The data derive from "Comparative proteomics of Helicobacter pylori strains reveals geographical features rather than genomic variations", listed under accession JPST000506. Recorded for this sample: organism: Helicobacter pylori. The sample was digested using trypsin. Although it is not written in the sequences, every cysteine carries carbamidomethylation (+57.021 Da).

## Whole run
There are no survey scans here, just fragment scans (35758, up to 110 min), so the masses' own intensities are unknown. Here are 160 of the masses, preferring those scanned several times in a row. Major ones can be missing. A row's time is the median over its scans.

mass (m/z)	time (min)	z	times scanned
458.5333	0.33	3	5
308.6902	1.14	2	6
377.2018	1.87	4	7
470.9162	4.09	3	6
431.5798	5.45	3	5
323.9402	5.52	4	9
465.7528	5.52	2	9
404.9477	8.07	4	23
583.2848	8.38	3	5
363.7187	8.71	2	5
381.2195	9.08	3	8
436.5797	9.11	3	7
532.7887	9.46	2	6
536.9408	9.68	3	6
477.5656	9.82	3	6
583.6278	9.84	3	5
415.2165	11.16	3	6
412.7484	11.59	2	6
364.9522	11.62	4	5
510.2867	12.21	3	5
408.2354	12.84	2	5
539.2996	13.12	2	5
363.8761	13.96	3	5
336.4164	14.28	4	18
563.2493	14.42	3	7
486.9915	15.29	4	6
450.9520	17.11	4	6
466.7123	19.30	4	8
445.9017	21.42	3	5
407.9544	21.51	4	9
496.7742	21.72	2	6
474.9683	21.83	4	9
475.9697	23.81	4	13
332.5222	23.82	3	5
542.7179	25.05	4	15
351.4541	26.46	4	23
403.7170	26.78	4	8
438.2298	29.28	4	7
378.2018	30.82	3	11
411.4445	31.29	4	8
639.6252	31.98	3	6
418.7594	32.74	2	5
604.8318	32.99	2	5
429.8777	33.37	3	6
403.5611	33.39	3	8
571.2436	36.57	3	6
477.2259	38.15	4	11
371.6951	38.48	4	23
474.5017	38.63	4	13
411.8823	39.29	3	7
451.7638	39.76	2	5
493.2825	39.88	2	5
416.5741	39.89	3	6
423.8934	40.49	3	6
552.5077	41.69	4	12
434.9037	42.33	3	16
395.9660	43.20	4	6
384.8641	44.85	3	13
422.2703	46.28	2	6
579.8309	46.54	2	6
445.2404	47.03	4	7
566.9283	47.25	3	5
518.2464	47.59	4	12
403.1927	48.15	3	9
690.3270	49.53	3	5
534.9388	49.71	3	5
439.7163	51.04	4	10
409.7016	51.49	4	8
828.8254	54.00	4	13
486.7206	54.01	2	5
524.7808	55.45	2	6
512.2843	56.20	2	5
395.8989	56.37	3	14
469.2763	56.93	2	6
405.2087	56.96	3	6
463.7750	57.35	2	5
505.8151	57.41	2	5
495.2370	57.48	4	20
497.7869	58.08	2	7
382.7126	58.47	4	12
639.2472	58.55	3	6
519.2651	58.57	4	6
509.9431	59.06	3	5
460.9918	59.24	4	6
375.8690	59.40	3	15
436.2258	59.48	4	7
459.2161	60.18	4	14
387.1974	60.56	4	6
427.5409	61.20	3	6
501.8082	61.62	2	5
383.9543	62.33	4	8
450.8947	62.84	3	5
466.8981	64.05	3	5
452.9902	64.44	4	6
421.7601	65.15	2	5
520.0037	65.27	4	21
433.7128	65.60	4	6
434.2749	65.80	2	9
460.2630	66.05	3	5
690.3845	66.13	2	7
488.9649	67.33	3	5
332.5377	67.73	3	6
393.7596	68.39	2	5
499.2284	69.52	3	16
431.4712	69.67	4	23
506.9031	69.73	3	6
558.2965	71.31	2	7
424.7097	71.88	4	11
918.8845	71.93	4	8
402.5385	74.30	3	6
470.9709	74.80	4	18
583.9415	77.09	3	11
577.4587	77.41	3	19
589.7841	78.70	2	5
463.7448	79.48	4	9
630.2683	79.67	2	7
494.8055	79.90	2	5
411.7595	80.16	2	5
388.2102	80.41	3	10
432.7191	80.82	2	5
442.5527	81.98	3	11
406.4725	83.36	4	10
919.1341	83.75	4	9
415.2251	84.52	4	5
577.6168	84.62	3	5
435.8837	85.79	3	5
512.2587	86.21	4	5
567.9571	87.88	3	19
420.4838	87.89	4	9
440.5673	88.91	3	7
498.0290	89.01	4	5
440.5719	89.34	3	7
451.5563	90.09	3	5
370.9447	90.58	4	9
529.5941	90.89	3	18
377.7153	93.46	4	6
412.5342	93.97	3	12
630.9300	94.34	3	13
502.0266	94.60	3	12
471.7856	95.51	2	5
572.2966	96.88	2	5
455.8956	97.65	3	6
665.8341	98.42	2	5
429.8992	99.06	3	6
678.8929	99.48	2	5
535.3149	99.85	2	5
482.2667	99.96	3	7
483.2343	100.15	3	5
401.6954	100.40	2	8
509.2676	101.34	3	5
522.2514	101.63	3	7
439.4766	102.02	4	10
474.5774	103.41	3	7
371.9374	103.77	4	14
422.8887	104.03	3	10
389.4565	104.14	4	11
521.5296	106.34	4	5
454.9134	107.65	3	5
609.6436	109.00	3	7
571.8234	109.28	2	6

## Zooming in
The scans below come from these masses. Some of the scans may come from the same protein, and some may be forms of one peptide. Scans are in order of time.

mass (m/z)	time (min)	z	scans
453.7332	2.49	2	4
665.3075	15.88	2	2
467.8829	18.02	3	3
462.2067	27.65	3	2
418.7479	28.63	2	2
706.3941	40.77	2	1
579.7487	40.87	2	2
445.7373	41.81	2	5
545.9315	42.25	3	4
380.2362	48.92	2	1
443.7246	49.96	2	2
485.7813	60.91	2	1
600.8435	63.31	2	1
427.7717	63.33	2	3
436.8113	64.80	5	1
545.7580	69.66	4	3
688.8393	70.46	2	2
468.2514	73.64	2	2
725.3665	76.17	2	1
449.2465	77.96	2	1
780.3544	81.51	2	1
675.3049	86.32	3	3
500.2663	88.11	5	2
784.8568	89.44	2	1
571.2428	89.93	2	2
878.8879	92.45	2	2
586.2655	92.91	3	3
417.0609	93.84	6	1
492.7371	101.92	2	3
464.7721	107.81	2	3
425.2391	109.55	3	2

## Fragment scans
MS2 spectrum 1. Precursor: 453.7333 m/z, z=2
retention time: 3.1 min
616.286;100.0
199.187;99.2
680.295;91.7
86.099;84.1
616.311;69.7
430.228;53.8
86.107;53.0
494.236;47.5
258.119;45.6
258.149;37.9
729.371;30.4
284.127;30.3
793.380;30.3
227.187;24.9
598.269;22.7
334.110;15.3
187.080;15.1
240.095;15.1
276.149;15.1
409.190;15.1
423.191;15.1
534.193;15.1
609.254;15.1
Peptide matches: {"LIADAM[+15.9949]EK": "almost certain"}
Fragment matches:
L/I immonium: 86.099
y2-H2O: 258.149
internal DAM[+15.9949]: 334.110
y3: 423.191
y4: 494.236
y5: 609.254
y6: 680.295
y7: 793.380

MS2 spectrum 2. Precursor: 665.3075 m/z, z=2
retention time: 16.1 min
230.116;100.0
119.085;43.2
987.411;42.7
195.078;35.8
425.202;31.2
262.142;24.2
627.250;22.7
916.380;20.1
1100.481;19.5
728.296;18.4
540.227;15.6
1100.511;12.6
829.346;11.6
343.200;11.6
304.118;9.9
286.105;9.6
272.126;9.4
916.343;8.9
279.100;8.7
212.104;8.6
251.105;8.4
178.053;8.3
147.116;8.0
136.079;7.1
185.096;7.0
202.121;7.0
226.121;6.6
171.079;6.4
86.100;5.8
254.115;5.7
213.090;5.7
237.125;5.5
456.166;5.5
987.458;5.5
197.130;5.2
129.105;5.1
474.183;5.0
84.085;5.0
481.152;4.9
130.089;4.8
Peptide matches: {"TQIASTTSDYDK": "almost certain"}
Fragment matches:
Y immonium: 136.079
y1: 147.116
a2: 202.121
b2-H2O: 212.104
b2-NH3: 213.090
b2: 230.116
y2: 262.142
b3: 343.200
y3: 425.202
internal SDYD: 481.152
y4: 540.227
y5: 627.250
y6: 728.296
y7: 829.346
y8: 916.380
y9: 987.411
y10: 1100.511

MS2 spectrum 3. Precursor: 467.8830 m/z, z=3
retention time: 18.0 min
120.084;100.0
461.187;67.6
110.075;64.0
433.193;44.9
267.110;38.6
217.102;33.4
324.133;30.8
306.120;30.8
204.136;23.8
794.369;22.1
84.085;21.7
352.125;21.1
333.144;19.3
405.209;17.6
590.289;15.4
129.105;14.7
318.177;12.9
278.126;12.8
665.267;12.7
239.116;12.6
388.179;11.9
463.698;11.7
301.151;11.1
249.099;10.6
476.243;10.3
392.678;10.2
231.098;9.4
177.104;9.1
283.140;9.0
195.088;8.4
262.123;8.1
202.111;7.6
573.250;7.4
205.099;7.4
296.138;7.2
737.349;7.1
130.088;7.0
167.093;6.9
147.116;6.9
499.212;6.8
Peptide matches: {"HEGHFGFNASNGK": "almost certain"}
Fragment matches:
F immonium: 120.084
y1-NH3: 130.088
internal GH-CO: 167.093
internal FG-CO: 177.104
internal GH: 195.088
y2: 204.136
internal FG: 205.099
b4^2: 231.098
a2: 239.116
b2-H2O: 249.099
b2: 267.110
a3: 296.138
y3-NH3: 301.151
b3-H2O: 306.120
y3: 318.177
b3: 324.133
b6^2: 333.144
y4-NH3: 388.179
y4: 405.209
a4: 433.193
b4: 461.187
b8^2: 463.698
y5: 476.243
b9^2: 499.212
y6: 590.289
b6: 665.267
y7: 737.349
y8: 794.369

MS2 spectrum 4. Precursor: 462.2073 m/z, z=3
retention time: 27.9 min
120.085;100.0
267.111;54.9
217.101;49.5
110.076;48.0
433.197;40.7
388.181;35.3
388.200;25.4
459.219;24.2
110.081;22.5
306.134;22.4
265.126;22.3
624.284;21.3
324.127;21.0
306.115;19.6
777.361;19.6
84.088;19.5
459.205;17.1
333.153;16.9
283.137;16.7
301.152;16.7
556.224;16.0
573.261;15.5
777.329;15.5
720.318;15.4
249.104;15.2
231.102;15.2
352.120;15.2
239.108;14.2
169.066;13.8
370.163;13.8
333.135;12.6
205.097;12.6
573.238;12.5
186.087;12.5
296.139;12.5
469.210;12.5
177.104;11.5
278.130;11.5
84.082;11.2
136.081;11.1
Compared with scan 3, the neutral mass is about 17.03 Da lighter. Recurring here: scan 3's b2, b3 and b4^2. Moved by the same mass: that scan's y3 to 301.152, y4 to 388.181, y5 to 459.219, y6 to 573.261, y7 to 720.318.
Peptide matches: {"HEGHFGFNASN[-17.0265]GK": "more likely than not"}
Fragment matches:
K-NH3 immonium: 84.082
b4^2: 231.102
b2: 267.111
y6-H2O^2: 278.130
a3: 296.139
y3: 301.152
b3-H2O: 306.115
b3: 324.127
y4: 388.181
y5: 459.219
y6: 573.261
y12^2: 624.284
y7: 720.318
y8: 777.361

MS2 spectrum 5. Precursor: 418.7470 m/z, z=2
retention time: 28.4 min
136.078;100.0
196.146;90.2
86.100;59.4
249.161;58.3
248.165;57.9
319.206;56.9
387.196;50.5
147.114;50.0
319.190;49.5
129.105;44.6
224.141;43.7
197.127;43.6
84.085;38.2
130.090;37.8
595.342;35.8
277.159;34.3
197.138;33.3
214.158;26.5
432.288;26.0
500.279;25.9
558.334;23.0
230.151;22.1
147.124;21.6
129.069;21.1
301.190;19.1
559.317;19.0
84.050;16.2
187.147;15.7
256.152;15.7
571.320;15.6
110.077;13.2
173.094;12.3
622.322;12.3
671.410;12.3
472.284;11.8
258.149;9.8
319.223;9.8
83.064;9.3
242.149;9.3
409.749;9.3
Peptide matches: {"QIYIATK": "highly likely"}
Fragment matches:
Y immonium: 136.078
y1: 147.114
a2: 214.158
b2-H2O: 224.141
y2-H2O: 230.151
b2: 242.149
y2: 248.165
y3-H2O: 301.190
y3: 319.206
b3-H2O: 387.196
p-H2O^2: 409.749
y4: 432.288
b4-H2O: 500.279
b5-H2O: 571.320
y5: 595.342

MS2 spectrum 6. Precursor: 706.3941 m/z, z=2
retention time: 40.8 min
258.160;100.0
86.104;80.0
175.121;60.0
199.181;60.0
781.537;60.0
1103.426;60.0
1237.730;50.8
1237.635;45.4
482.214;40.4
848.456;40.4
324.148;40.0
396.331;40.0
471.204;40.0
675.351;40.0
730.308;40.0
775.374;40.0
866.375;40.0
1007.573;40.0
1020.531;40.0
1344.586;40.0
Peptide matches: unassigned

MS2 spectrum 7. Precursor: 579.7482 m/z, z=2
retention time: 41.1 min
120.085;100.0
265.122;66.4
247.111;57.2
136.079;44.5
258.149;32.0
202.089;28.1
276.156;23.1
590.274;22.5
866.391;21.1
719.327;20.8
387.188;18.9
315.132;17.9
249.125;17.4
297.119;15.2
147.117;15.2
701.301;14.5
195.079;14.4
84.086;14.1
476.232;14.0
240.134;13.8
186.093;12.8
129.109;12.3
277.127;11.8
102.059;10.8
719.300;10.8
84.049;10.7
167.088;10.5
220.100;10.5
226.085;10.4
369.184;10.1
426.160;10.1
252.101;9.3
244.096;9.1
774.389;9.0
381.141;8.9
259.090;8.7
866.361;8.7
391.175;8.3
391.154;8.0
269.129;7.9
Peptide matches: {"EYFENAEEK": "almost certain"}
Fragment matches:
Y immonium: 136.079
y2-H2O: 258.149
a2: 265.122
y2: 276.156
internal ENA-H2O: 297.119
internal ENA: 315.132
y3-H2O: 387.188
y4: 476.232
y5: 590.274
y6-H2O: 701.301
y6: 719.327
y7: 866.391

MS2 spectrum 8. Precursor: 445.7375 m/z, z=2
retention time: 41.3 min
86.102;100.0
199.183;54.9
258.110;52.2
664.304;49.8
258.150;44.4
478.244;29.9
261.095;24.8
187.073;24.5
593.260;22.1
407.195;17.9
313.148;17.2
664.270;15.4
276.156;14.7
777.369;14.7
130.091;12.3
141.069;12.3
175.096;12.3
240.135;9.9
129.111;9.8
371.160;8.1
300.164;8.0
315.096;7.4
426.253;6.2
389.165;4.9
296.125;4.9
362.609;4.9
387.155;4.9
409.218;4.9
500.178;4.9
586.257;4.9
Peptide matches: {"LIADAMEK": "almost certain"}
Fragment matches:
a2: 199.183
internal ADA: 258.110
y2: 276.156
y3: 407.195
y5: 593.260

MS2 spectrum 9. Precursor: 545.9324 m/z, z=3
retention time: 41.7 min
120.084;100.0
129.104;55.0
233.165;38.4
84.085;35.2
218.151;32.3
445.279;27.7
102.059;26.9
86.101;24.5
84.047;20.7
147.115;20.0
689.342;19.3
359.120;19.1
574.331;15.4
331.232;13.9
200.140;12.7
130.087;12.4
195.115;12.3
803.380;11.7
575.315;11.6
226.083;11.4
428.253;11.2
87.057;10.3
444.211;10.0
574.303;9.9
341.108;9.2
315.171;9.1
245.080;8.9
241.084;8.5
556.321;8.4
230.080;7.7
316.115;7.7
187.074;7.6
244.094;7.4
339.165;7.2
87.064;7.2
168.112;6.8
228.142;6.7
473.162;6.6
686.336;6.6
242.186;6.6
Peptide matches: {"FLKGEEENDENLAK": "almost certain"}
Fragment matches:
y1-NH3: 130.087
y1: 147.115
y2-H2O: 200.140
y2: 218.151
a2: 233.165
y3: 331.232
internal END-H2O: 341.108
internal END: 359.120
y4-NH3: 428.253
y4: 445.279
internal NDEN: 473.162
b5: 575.315
b6-H2O: 686.336
y6: 689.342
y7: 803.380

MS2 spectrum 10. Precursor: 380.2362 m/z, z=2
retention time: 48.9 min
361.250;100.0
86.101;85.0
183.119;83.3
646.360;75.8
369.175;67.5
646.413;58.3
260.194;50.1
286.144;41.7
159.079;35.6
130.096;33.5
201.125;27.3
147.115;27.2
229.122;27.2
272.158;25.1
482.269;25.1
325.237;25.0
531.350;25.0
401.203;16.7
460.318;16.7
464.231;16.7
Peptide matches: {"LDAVTLK": "almost certain"}
Fragment matches:
y1: 147.115
a2: 201.125
b2: 229.122
y2: 260.194
a3: 272.158
internal DAV: 286.144
y3: 361.250
y4: 460.318
b5-H2O: 482.269
y5: 531.350

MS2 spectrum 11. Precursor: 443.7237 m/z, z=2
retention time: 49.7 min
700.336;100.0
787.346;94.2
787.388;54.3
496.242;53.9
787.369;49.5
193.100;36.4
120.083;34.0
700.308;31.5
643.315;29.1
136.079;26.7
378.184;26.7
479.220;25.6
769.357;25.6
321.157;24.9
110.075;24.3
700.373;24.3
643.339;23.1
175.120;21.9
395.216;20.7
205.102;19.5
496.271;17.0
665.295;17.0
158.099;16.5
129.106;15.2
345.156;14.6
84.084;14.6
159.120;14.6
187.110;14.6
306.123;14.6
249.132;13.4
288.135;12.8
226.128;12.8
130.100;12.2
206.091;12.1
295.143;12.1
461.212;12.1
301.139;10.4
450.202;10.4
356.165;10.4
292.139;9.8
Peptide matches: {"VSGFTGYR": "almost certain"}
Fragment matches:
F immonium: 120.083
Y immonium: 136.079
y1: 175.120
b2: 187.110
y2-NH3: 321.157
y3-NH3: 378.184
y4-NH3: 479.220
y4: 496.242
y5: 643.315
y6: 700.336
y7-H2O: 769.357
y7: 787.369

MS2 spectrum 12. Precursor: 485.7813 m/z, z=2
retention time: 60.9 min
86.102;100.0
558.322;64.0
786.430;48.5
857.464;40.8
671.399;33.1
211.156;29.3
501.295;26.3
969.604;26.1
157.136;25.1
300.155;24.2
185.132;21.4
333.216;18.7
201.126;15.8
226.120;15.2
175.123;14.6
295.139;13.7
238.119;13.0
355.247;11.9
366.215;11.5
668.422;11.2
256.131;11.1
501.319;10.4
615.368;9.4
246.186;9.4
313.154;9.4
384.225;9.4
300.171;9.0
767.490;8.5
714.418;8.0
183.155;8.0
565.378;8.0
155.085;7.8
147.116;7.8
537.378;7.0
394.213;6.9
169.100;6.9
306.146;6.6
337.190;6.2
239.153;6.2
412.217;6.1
Peptide matches: {"IADIGPASVK": "almost certain"}
Fragment matches:
a2: 157.136
b2: 185.132
b3: 300.155
y3: 333.216
y5: 501.295
y6: 558.322
y7: 671.399
y8: 786.430
y9: 857.464

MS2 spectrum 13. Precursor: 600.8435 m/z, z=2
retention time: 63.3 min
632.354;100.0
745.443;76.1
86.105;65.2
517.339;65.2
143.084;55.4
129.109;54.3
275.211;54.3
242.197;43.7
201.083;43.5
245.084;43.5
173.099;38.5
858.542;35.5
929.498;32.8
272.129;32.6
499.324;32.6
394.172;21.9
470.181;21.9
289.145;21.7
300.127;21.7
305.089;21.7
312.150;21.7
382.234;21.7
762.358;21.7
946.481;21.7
Peptide matches: {"AAEAIIN[+0.9840]ELKK": "almost certain"}
Fragment matches:
b2: 143.084
b3: 272.129
y2: 275.211
y4-H2O: 499.324
y4: 517.339
y5: 632.354
y6: 745.443
y7: 858.542

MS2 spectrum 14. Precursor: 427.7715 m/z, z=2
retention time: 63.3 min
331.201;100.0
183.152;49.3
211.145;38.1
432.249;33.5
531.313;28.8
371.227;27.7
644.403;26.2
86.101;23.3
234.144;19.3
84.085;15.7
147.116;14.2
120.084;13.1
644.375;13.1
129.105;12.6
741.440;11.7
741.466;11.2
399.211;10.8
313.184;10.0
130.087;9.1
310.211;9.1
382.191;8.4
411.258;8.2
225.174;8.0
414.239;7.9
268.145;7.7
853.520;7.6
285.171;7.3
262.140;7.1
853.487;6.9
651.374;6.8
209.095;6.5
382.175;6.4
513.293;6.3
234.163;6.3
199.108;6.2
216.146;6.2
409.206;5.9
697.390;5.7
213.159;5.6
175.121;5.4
Peptide matches: {"LPLVTPSK": "almost certain"}
Fragment matches:
y1-NH3: 130.087
a2: 183.152
internal TP: 199.108
b2: 211.145
internal LV: 213.159
y2: 234.144
internal PLV: 310.211
y3-H2O: 313.184
y3: 331.201
y7^2: 371.227
internal PLVT: 411.258
y4-H2O: 414.239
y4: 432.249
y5-H2O: 513.293
y5: 531.313
y6: 644.403
y7: 741.440

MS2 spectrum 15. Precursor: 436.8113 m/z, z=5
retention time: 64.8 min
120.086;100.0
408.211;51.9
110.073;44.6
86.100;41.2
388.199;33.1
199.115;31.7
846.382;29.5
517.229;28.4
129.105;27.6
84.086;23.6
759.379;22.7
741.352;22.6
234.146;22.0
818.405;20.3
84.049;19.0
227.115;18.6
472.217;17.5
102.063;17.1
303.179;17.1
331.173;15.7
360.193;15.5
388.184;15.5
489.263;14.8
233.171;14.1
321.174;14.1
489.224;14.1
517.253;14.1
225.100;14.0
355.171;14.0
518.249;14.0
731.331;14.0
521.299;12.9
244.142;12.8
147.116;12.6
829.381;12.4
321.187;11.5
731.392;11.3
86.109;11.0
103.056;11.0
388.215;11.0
Peptide matches: {"RSSGELESHTDSPEFISSSK": "highly likely"}
Fragment matches:
H immonium: 110.073
y1: 147.116
b2-NH3: 227.115
y2: 234.146
b2: 244.142
a3: 303.179
y3: 321.174
b3: 331.173
y18^5: 388.184
b4: 388.199
y4: 408.211
b5: 517.229
y5: 521.299
b7-H2O: 741.352
b7: 759.379
a8: 818.405
b8-NH3: 829.381
b8: 846.382

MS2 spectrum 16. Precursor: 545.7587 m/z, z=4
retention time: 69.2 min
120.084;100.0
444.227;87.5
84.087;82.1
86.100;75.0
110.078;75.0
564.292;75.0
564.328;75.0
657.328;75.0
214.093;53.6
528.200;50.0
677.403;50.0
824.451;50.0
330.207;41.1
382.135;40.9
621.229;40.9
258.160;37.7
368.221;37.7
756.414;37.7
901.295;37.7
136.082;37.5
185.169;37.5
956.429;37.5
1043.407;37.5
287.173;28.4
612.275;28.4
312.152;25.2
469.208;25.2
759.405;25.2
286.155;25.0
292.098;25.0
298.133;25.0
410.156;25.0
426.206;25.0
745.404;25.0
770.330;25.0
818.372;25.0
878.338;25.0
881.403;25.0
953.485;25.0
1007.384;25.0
Peptide matches: {"SSGELESHTDSPEFISSSKR": "less likely", "SSGELESHTDSPEFISSSK[+27.9949]K": "less likely", "SSGELESHTDSPEFISSSKK[+27.9949]": "less likely"}
Fragment matches (first sequence):
y6: 677.403
y7: 824.451
b10: 1043.407

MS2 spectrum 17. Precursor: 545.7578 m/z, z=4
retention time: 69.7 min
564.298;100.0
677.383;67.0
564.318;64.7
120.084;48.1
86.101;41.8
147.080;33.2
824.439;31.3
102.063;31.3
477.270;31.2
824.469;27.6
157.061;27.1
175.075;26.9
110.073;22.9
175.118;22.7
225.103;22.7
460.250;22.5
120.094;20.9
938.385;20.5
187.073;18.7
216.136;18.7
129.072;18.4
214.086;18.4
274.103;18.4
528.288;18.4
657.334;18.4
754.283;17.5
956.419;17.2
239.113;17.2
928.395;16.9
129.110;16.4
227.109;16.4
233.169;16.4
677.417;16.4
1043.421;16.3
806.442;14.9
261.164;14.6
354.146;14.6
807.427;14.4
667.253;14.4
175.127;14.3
Peptide matches: {"SSGELESHTDSPEFISSSKR": "highly likely"}
Fragment matches:
H immonium: 110.073
F immonium: 120.084
b2-H2O: 157.061
y1: 175.118
b3-H2O: 214.086
internal HT: 239.113
internal SGE: 274.103
y4-NH3: 460.250
y4: 477.270
y5: 564.318
y6: 677.383
y7-H2O: 806.442
y7-NH3: 807.427
y7: 824.469
b9: 928.395
b10: 1043.421

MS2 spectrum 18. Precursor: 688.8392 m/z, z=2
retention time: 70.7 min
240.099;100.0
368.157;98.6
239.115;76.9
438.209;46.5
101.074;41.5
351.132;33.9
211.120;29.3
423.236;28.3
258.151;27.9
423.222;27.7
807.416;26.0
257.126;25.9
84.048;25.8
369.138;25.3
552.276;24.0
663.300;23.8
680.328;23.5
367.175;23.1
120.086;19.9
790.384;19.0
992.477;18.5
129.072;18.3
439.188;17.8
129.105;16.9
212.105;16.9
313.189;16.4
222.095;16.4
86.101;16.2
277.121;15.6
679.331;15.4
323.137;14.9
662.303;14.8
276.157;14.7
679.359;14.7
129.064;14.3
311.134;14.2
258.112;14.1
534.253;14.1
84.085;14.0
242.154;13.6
Peptide matches: {"QQQALQQEFEK": "almost certain"}
Fragment matches:
b2-H2O: 239.115
b2-NH3: 240.099
b2: 257.126
internal QE: 258.112
y2: 276.157
internal EF: 277.121
internal QAL: 313.189
b3-H2O: 367.175
b3-NH3: 368.157
y3: 423.222
b4-H2O: 438.209
y4-H2O: 534.253
y5-NH3: 663.300
b6-H2O: 679.359
y5: 680.328
y6-H2O: 790.384
b7-H2O: 807.416

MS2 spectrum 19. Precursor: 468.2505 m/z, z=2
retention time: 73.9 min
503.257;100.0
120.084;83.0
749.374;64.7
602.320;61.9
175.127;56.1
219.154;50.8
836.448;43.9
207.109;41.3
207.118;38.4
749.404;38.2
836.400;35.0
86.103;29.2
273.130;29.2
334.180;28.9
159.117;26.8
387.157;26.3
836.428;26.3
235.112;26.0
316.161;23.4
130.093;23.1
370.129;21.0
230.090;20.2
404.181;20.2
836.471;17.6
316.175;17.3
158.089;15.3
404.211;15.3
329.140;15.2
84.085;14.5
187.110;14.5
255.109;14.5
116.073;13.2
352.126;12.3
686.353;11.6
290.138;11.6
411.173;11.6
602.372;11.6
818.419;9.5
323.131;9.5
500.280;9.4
Peptide matches: {"VSFVVNDR": "almost certain"}
Fragment matches:
b2: 187.110
b3-H2O: 316.161
b3: 334.180
y3-NH3: 387.157
y3: 404.181
y4: 503.257
y5: 602.320
y6: 749.404
y7-H2O: 818.419
y7: 836.428

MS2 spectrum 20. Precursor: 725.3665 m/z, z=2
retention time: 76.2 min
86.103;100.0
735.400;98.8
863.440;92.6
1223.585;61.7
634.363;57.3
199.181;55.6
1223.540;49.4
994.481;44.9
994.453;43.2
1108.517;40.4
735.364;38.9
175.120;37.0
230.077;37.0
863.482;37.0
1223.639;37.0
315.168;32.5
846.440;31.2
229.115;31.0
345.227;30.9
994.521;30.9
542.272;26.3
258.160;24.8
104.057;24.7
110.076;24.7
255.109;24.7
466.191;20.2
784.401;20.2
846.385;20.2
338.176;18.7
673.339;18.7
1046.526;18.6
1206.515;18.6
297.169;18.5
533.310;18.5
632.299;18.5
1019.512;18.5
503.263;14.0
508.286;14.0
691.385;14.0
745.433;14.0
Peptide matches: not identified

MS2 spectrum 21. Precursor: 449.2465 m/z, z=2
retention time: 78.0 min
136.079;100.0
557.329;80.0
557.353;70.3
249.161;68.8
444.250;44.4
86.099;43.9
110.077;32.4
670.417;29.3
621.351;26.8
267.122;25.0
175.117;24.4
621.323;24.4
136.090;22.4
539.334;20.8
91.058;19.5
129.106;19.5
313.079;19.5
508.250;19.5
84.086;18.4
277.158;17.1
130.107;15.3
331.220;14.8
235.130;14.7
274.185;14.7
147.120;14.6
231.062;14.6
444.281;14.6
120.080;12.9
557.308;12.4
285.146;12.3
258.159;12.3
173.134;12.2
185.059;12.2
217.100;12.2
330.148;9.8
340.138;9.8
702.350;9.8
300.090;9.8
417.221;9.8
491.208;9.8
Peptide matches: {"YLISM[+15.9949]VR": "almost certain"}
Fragment matches:
y1: 175.117
a2: 249.161
y2: 274.185
y4: 508.250
y6-CH4SO: 670.417

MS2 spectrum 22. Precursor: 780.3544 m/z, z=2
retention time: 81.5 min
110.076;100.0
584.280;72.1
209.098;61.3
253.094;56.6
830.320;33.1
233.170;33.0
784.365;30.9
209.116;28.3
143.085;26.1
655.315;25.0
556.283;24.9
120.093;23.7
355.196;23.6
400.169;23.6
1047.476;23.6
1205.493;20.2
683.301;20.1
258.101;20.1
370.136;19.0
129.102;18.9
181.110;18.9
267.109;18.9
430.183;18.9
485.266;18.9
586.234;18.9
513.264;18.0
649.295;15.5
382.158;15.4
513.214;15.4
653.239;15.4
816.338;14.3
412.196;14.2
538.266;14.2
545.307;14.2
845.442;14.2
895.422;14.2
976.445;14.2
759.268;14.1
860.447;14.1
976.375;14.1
Peptide matches: {"LFDHAAEEYEHAK": "more likely than not"}
Fragment matches:
y1-H2O: 129.102
a5: 556.283
b5: 584.280
b6: 655.315
b7: 784.365
y8: 976.445
y9: 1047.476
b10: 1205.493

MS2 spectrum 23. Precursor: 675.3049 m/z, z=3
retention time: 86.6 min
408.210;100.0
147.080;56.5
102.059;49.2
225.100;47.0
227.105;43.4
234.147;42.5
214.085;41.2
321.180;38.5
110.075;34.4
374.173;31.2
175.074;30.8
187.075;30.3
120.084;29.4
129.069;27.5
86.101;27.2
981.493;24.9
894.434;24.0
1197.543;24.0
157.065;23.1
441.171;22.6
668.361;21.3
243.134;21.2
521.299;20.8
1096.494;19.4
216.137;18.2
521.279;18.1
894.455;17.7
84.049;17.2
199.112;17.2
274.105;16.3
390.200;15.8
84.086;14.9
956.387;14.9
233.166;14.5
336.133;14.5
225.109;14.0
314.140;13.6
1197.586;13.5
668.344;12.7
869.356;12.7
Compared with scan 15, this peptide measures about 156.13 Da lighter. Recurring here: scan 15's y2, y3, y4 and y5.
Peptide matches: {"SSGELESHTDSPEFISSSK": "almost certain"}
Fragment matches:
b2: 175.074
b3-H2O: 214.085
y2-H2O: 216.137
y2: 234.147
internal SGE: 274.105
y3: 321.180
internal PEF: 374.173
y4-H2O: 390.200
y4: 408.210
internal SHTD: 441.171
y5: 521.299
y6: 668.361
y8: 894.455
y9: 981.493
y10: 1096.494
y11: 1197.543

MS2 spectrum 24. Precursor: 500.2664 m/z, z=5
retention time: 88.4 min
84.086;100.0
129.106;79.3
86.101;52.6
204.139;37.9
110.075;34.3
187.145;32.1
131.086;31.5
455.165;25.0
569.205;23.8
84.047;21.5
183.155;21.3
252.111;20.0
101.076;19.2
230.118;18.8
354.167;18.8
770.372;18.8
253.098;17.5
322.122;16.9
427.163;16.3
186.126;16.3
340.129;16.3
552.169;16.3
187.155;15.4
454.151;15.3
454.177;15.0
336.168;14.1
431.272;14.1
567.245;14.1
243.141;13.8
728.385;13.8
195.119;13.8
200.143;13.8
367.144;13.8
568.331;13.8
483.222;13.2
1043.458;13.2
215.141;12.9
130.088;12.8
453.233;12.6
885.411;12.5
Peptide matches: {"KVGGKEEITQVATISAN[+0.9840]SDHNIGK": "about even", "KVGGKEEITQVATISANSDHNIGK isolated at M+1": "less likely"}
Fragment matches (first sequence):
y1-NH3: 130.088
y5: 568.331
b7: 728.385
y7: 770.372
y8: 885.411
y10: 1043.458

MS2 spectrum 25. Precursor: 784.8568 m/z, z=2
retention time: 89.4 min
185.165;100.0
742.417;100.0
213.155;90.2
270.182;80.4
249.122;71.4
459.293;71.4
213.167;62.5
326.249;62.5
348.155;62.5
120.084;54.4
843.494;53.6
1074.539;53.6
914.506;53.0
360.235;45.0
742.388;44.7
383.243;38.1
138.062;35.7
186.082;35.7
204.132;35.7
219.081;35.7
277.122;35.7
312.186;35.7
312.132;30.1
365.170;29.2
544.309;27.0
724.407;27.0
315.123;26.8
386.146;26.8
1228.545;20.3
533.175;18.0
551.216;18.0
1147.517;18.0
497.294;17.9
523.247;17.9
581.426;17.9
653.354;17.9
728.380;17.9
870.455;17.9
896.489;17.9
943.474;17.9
Peptide matches: {"FEAM[+15.9949]CATPTLANAR": "highly likely"}
Fragment matches:
F immonium: 120.084
a2: 249.122
b2: 277.122
b3: 348.155
y5: 544.309
y7-H2O: 724.407
y7: 742.417
y9-H2O: 896.489
y9: 914.506
y10: 1074.539

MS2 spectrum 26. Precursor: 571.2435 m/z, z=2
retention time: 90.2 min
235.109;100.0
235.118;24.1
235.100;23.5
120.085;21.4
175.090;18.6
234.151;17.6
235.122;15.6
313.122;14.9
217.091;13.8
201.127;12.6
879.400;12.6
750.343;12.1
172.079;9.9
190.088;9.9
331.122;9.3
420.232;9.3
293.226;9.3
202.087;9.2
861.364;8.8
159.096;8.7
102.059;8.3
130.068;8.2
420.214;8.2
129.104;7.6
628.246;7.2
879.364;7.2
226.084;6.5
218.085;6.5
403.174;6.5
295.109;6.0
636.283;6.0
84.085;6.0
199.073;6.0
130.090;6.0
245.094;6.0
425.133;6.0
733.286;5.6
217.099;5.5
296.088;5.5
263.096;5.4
Peptide matches: {"DFENSEWSK": "highly likely"}
Fragment matches:
y1-H2O: 129.104
a2: 235.109
b2-H2O: 245.094
internal ENS: 331.122
y3: 420.232
y6: 750.343
y7-H2O: 861.364
y7: 879.400

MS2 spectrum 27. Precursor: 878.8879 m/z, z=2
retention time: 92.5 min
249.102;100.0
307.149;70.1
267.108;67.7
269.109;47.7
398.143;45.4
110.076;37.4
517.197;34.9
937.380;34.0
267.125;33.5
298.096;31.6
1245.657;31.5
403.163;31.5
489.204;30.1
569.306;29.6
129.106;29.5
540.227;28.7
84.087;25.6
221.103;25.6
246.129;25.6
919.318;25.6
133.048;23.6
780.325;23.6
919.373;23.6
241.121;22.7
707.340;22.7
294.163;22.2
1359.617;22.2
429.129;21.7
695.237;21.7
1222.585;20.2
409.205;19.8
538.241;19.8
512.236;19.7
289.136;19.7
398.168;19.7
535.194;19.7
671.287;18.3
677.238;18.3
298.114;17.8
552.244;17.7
Peptide matches: {"EHMHCIEIAVETCK": "almost certain"}
Fragment matches:
b2-H2O: 249.102
b2: 267.108
internal HC: 298.096
y2: 307.149
b3: 398.143
internal CIE: 403.163
b4-H2O: 517.197
internal HCIE: 540.227
b9-H2O^2: 552.244
b5-H2O: 677.238
b5: 695.237
y6: 707.340
b7-H2O: 919.373
b7: 937.380
y10: 1222.585
y11: 1359.617

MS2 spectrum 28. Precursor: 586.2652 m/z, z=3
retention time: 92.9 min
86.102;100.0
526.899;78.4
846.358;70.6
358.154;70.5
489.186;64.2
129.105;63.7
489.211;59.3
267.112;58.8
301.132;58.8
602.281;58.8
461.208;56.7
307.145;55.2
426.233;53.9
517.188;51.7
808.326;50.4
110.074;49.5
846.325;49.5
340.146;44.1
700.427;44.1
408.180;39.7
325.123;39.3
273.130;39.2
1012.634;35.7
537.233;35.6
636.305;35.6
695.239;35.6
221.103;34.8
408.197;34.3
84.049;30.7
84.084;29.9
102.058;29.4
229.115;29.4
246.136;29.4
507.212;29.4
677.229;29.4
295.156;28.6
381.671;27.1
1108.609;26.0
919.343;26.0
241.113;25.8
Same neutral mass as scan 27, in a different charge state and at about the same time. Recurring here: that scan's b2, b5 and y2.
Peptide matches: {"EHMHCIEIAVETCK": "almost certain"}
Fragment matches:
H immonium: 110.074
b2: 267.112
y2: 307.145
y3: 408.197
b4-H2O: 517.188
y4: 537.233
y5: 636.305
b5-H2O: 677.229
b5: 695.239
b6: 808.326
b7-H2O: 919.343

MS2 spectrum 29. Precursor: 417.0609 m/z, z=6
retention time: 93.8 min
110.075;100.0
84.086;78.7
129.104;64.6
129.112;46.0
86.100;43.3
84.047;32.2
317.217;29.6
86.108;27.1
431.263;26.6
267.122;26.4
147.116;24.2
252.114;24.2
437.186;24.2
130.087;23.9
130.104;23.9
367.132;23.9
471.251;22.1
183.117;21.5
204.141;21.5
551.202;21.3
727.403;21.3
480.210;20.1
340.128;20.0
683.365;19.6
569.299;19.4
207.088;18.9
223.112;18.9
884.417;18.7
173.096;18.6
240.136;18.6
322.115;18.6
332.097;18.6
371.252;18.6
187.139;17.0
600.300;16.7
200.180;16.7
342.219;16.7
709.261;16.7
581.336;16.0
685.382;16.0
Peptide matches: {"KVGGKEEITQVATISANSDHNIGK isolated at M+1": "about even"}
Fragment matches:
y1-H2O: 129.104
y1-NH3: 130.087
y1: 147.116
y3: 317.217
b4: 342.219
y4: 431.263
b6-H2O: 581.336
y8: 884.417

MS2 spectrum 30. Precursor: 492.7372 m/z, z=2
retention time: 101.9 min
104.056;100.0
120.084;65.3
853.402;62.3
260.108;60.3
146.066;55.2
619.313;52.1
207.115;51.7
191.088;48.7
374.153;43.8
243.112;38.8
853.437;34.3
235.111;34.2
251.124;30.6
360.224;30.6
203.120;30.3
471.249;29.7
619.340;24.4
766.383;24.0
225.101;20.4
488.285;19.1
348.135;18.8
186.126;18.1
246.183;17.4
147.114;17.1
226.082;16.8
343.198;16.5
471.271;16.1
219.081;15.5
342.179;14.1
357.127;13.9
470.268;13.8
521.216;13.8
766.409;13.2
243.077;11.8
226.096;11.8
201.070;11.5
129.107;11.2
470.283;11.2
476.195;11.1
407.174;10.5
Peptide matches: {"MSFMQNVK": "almost certain"}
Fragment matches:
M immonium: 104.056
F immonium: 120.084
y1: 147.114
a2: 191.088
b2-H2O: 201.070
b2: 219.081
y2: 246.183
internal QNV: 342.179
y3-NH3: 343.198
b3-H2O: 348.135
y3: 360.224
internal MQN: 374.153
internal FMQ: 407.174
y4-NH3: 471.249
y4: 488.285
y5: 619.313
y6: 766.383
y7: 853.437

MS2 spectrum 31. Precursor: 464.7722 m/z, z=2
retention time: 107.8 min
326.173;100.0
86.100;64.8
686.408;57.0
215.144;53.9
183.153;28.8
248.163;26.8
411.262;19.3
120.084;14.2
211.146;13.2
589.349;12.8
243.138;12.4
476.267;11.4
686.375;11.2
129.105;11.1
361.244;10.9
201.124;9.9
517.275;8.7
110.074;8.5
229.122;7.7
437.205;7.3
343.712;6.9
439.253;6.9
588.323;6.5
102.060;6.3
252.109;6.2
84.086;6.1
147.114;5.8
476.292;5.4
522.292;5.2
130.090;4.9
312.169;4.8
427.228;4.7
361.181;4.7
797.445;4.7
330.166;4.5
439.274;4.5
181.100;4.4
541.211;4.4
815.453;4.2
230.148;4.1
Peptide matches: {"IEPLDITK": "almost certain"}
Fragment matches:
y1: 147.114
y2-H2O: 230.148
b2: 243.138
y2: 248.163
internal PLD: 326.173
internal DIT: 330.166
y6^2: 343.712
y3: 361.244
internal PLDI: 439.253
y4: 476.267
y5: 589.349
y6: 686.408
y7-H2O: 797.445
y7: 815.453

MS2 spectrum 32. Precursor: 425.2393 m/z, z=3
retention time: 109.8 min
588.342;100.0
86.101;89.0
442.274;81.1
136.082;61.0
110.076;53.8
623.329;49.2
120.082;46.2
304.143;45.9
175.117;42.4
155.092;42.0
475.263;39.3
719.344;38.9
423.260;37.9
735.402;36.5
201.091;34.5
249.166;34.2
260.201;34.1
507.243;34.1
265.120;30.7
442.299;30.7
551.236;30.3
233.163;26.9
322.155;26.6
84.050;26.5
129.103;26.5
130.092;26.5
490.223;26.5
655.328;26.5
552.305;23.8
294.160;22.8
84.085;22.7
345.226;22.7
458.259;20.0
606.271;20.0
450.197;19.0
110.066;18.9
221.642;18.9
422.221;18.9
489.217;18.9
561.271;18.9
Peptide matches: {"KM[+15.9949]GSEGLIPGLR": "highly likely"}
Fragment matches:
y1: 175.117
y4^2: 221.642
y3: 345.226
y4: 442.274
b7: 719.344

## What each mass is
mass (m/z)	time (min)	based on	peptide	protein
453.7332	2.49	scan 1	LIADAM[+15.9949]EK	groEL
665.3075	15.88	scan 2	TQIASTTSDYDK	groEL
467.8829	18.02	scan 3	HEGHFGFNASNGK	groEL
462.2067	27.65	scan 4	HEGHFGFNASN[-17.0265]GK (uncertain)	groEL, if the peptide is right
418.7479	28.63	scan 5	QIYIATK	a variant or close relative of nrdA
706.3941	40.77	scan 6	unassigned	-
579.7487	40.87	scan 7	EYFENAEEK	nrdA
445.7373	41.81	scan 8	LIADAMEK	groEL
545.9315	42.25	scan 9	FLKGEEENDENLAK	a variant or close relative of pgk
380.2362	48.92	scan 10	LDAVTLK	Sodium:calcium antiporter (A0ABD7CBC3)
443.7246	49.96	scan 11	VSGFTGYR	nrdA
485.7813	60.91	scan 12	IADIGPASVK	a variant or close relative of pgk
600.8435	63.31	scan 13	AAEAIIN[+0.9840]ELKK	groEL
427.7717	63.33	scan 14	LPLVTPSK	dapA
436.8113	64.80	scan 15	RSSGELESHTDSPEFISSSK	Sodium:calcium antiporter (A0ABD7CBC3)
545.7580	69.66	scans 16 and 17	SSGELESHTDSPEFISSSKR	a variant or close relative of Sodium:calcium antiporter (A0ABD7CBC3)
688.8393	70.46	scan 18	QQQALQQEFEK	a variant or close relative of Sodium:calcium antiporter (A0ABD7CBC3)
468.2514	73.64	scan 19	VSFVVNDR	Sodium:calcium antiporter (A0ABD7CBC3)
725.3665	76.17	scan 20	unassigned	-
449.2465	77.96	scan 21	YLISM[+15.9949]VR	Sodium:calcium antiporter (A0ABD7CBC3)
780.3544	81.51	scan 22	LFDHAAEEYEHAK (uncertain)	ftnA, if the peptide is right
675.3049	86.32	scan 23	SSGELESHTDSPEFISSSK	Sodium:calcium antiporter (A0ABD7CBC3)
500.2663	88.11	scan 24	KVGGKEEITQVATISAN[+0.9840]SDHNIGK (only a guess)	groEL, if the peptide is right
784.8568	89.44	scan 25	FEAM[+15.9949]CATPTLANAR	nrdA
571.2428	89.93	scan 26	DFENSEWSK	nrdA
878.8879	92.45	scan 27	EHMHCIEIAVETCK	dapA
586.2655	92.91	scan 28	EHMHCIEIAVETCK	dapA
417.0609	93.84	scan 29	KVGGKEEITQVATISANSDHNIGK isolated at M+1 (uncertain)	groEL, if the peptide is right
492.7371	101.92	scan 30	MSFMQNVK	pgk
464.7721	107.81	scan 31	IEPLDITK	nrdA
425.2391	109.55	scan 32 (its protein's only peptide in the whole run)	KM[+15.9949]GSEGLIPGLR	rpsZ (rests on one peptide)

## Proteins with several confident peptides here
- Scans 1, 2, 3, 8 and 13: 4 peptides of Chaperonin GroEL (groEL, P42383). These scans cover residues 122-132, 160-167, 350-361 and 469-481 of its 546 residues. Scans 4, 24 and 29 may belong here too.
- Scans 5, 7, 11, 25, 26 and 31: 6 peptides of Ribonucleoside-diphosphate reductase subunit alpha (nrdA, Q9ZLF9) or of its close relatives.
- Scans 9, 12 and 30: 3 peptides of Phosphoglycerate kinase (pgk, P56154) or of its close relatives.
- Scans 10, 15, 17, 18, 19, 21 and 23: 7 peptides of Sodium:calcium antiporter (HGK51_00605, A0ABD7CBC3) or of its close relatives. Scan 16 may belong here too.
- Scans 14, 27 and 28: 2 peptides of 4-hydroxy-tetrahydrodipicolinate synthase (dapA, A0AAE7ANC8). These scans cover residues 55-68 and 276-283 of its 300 residues.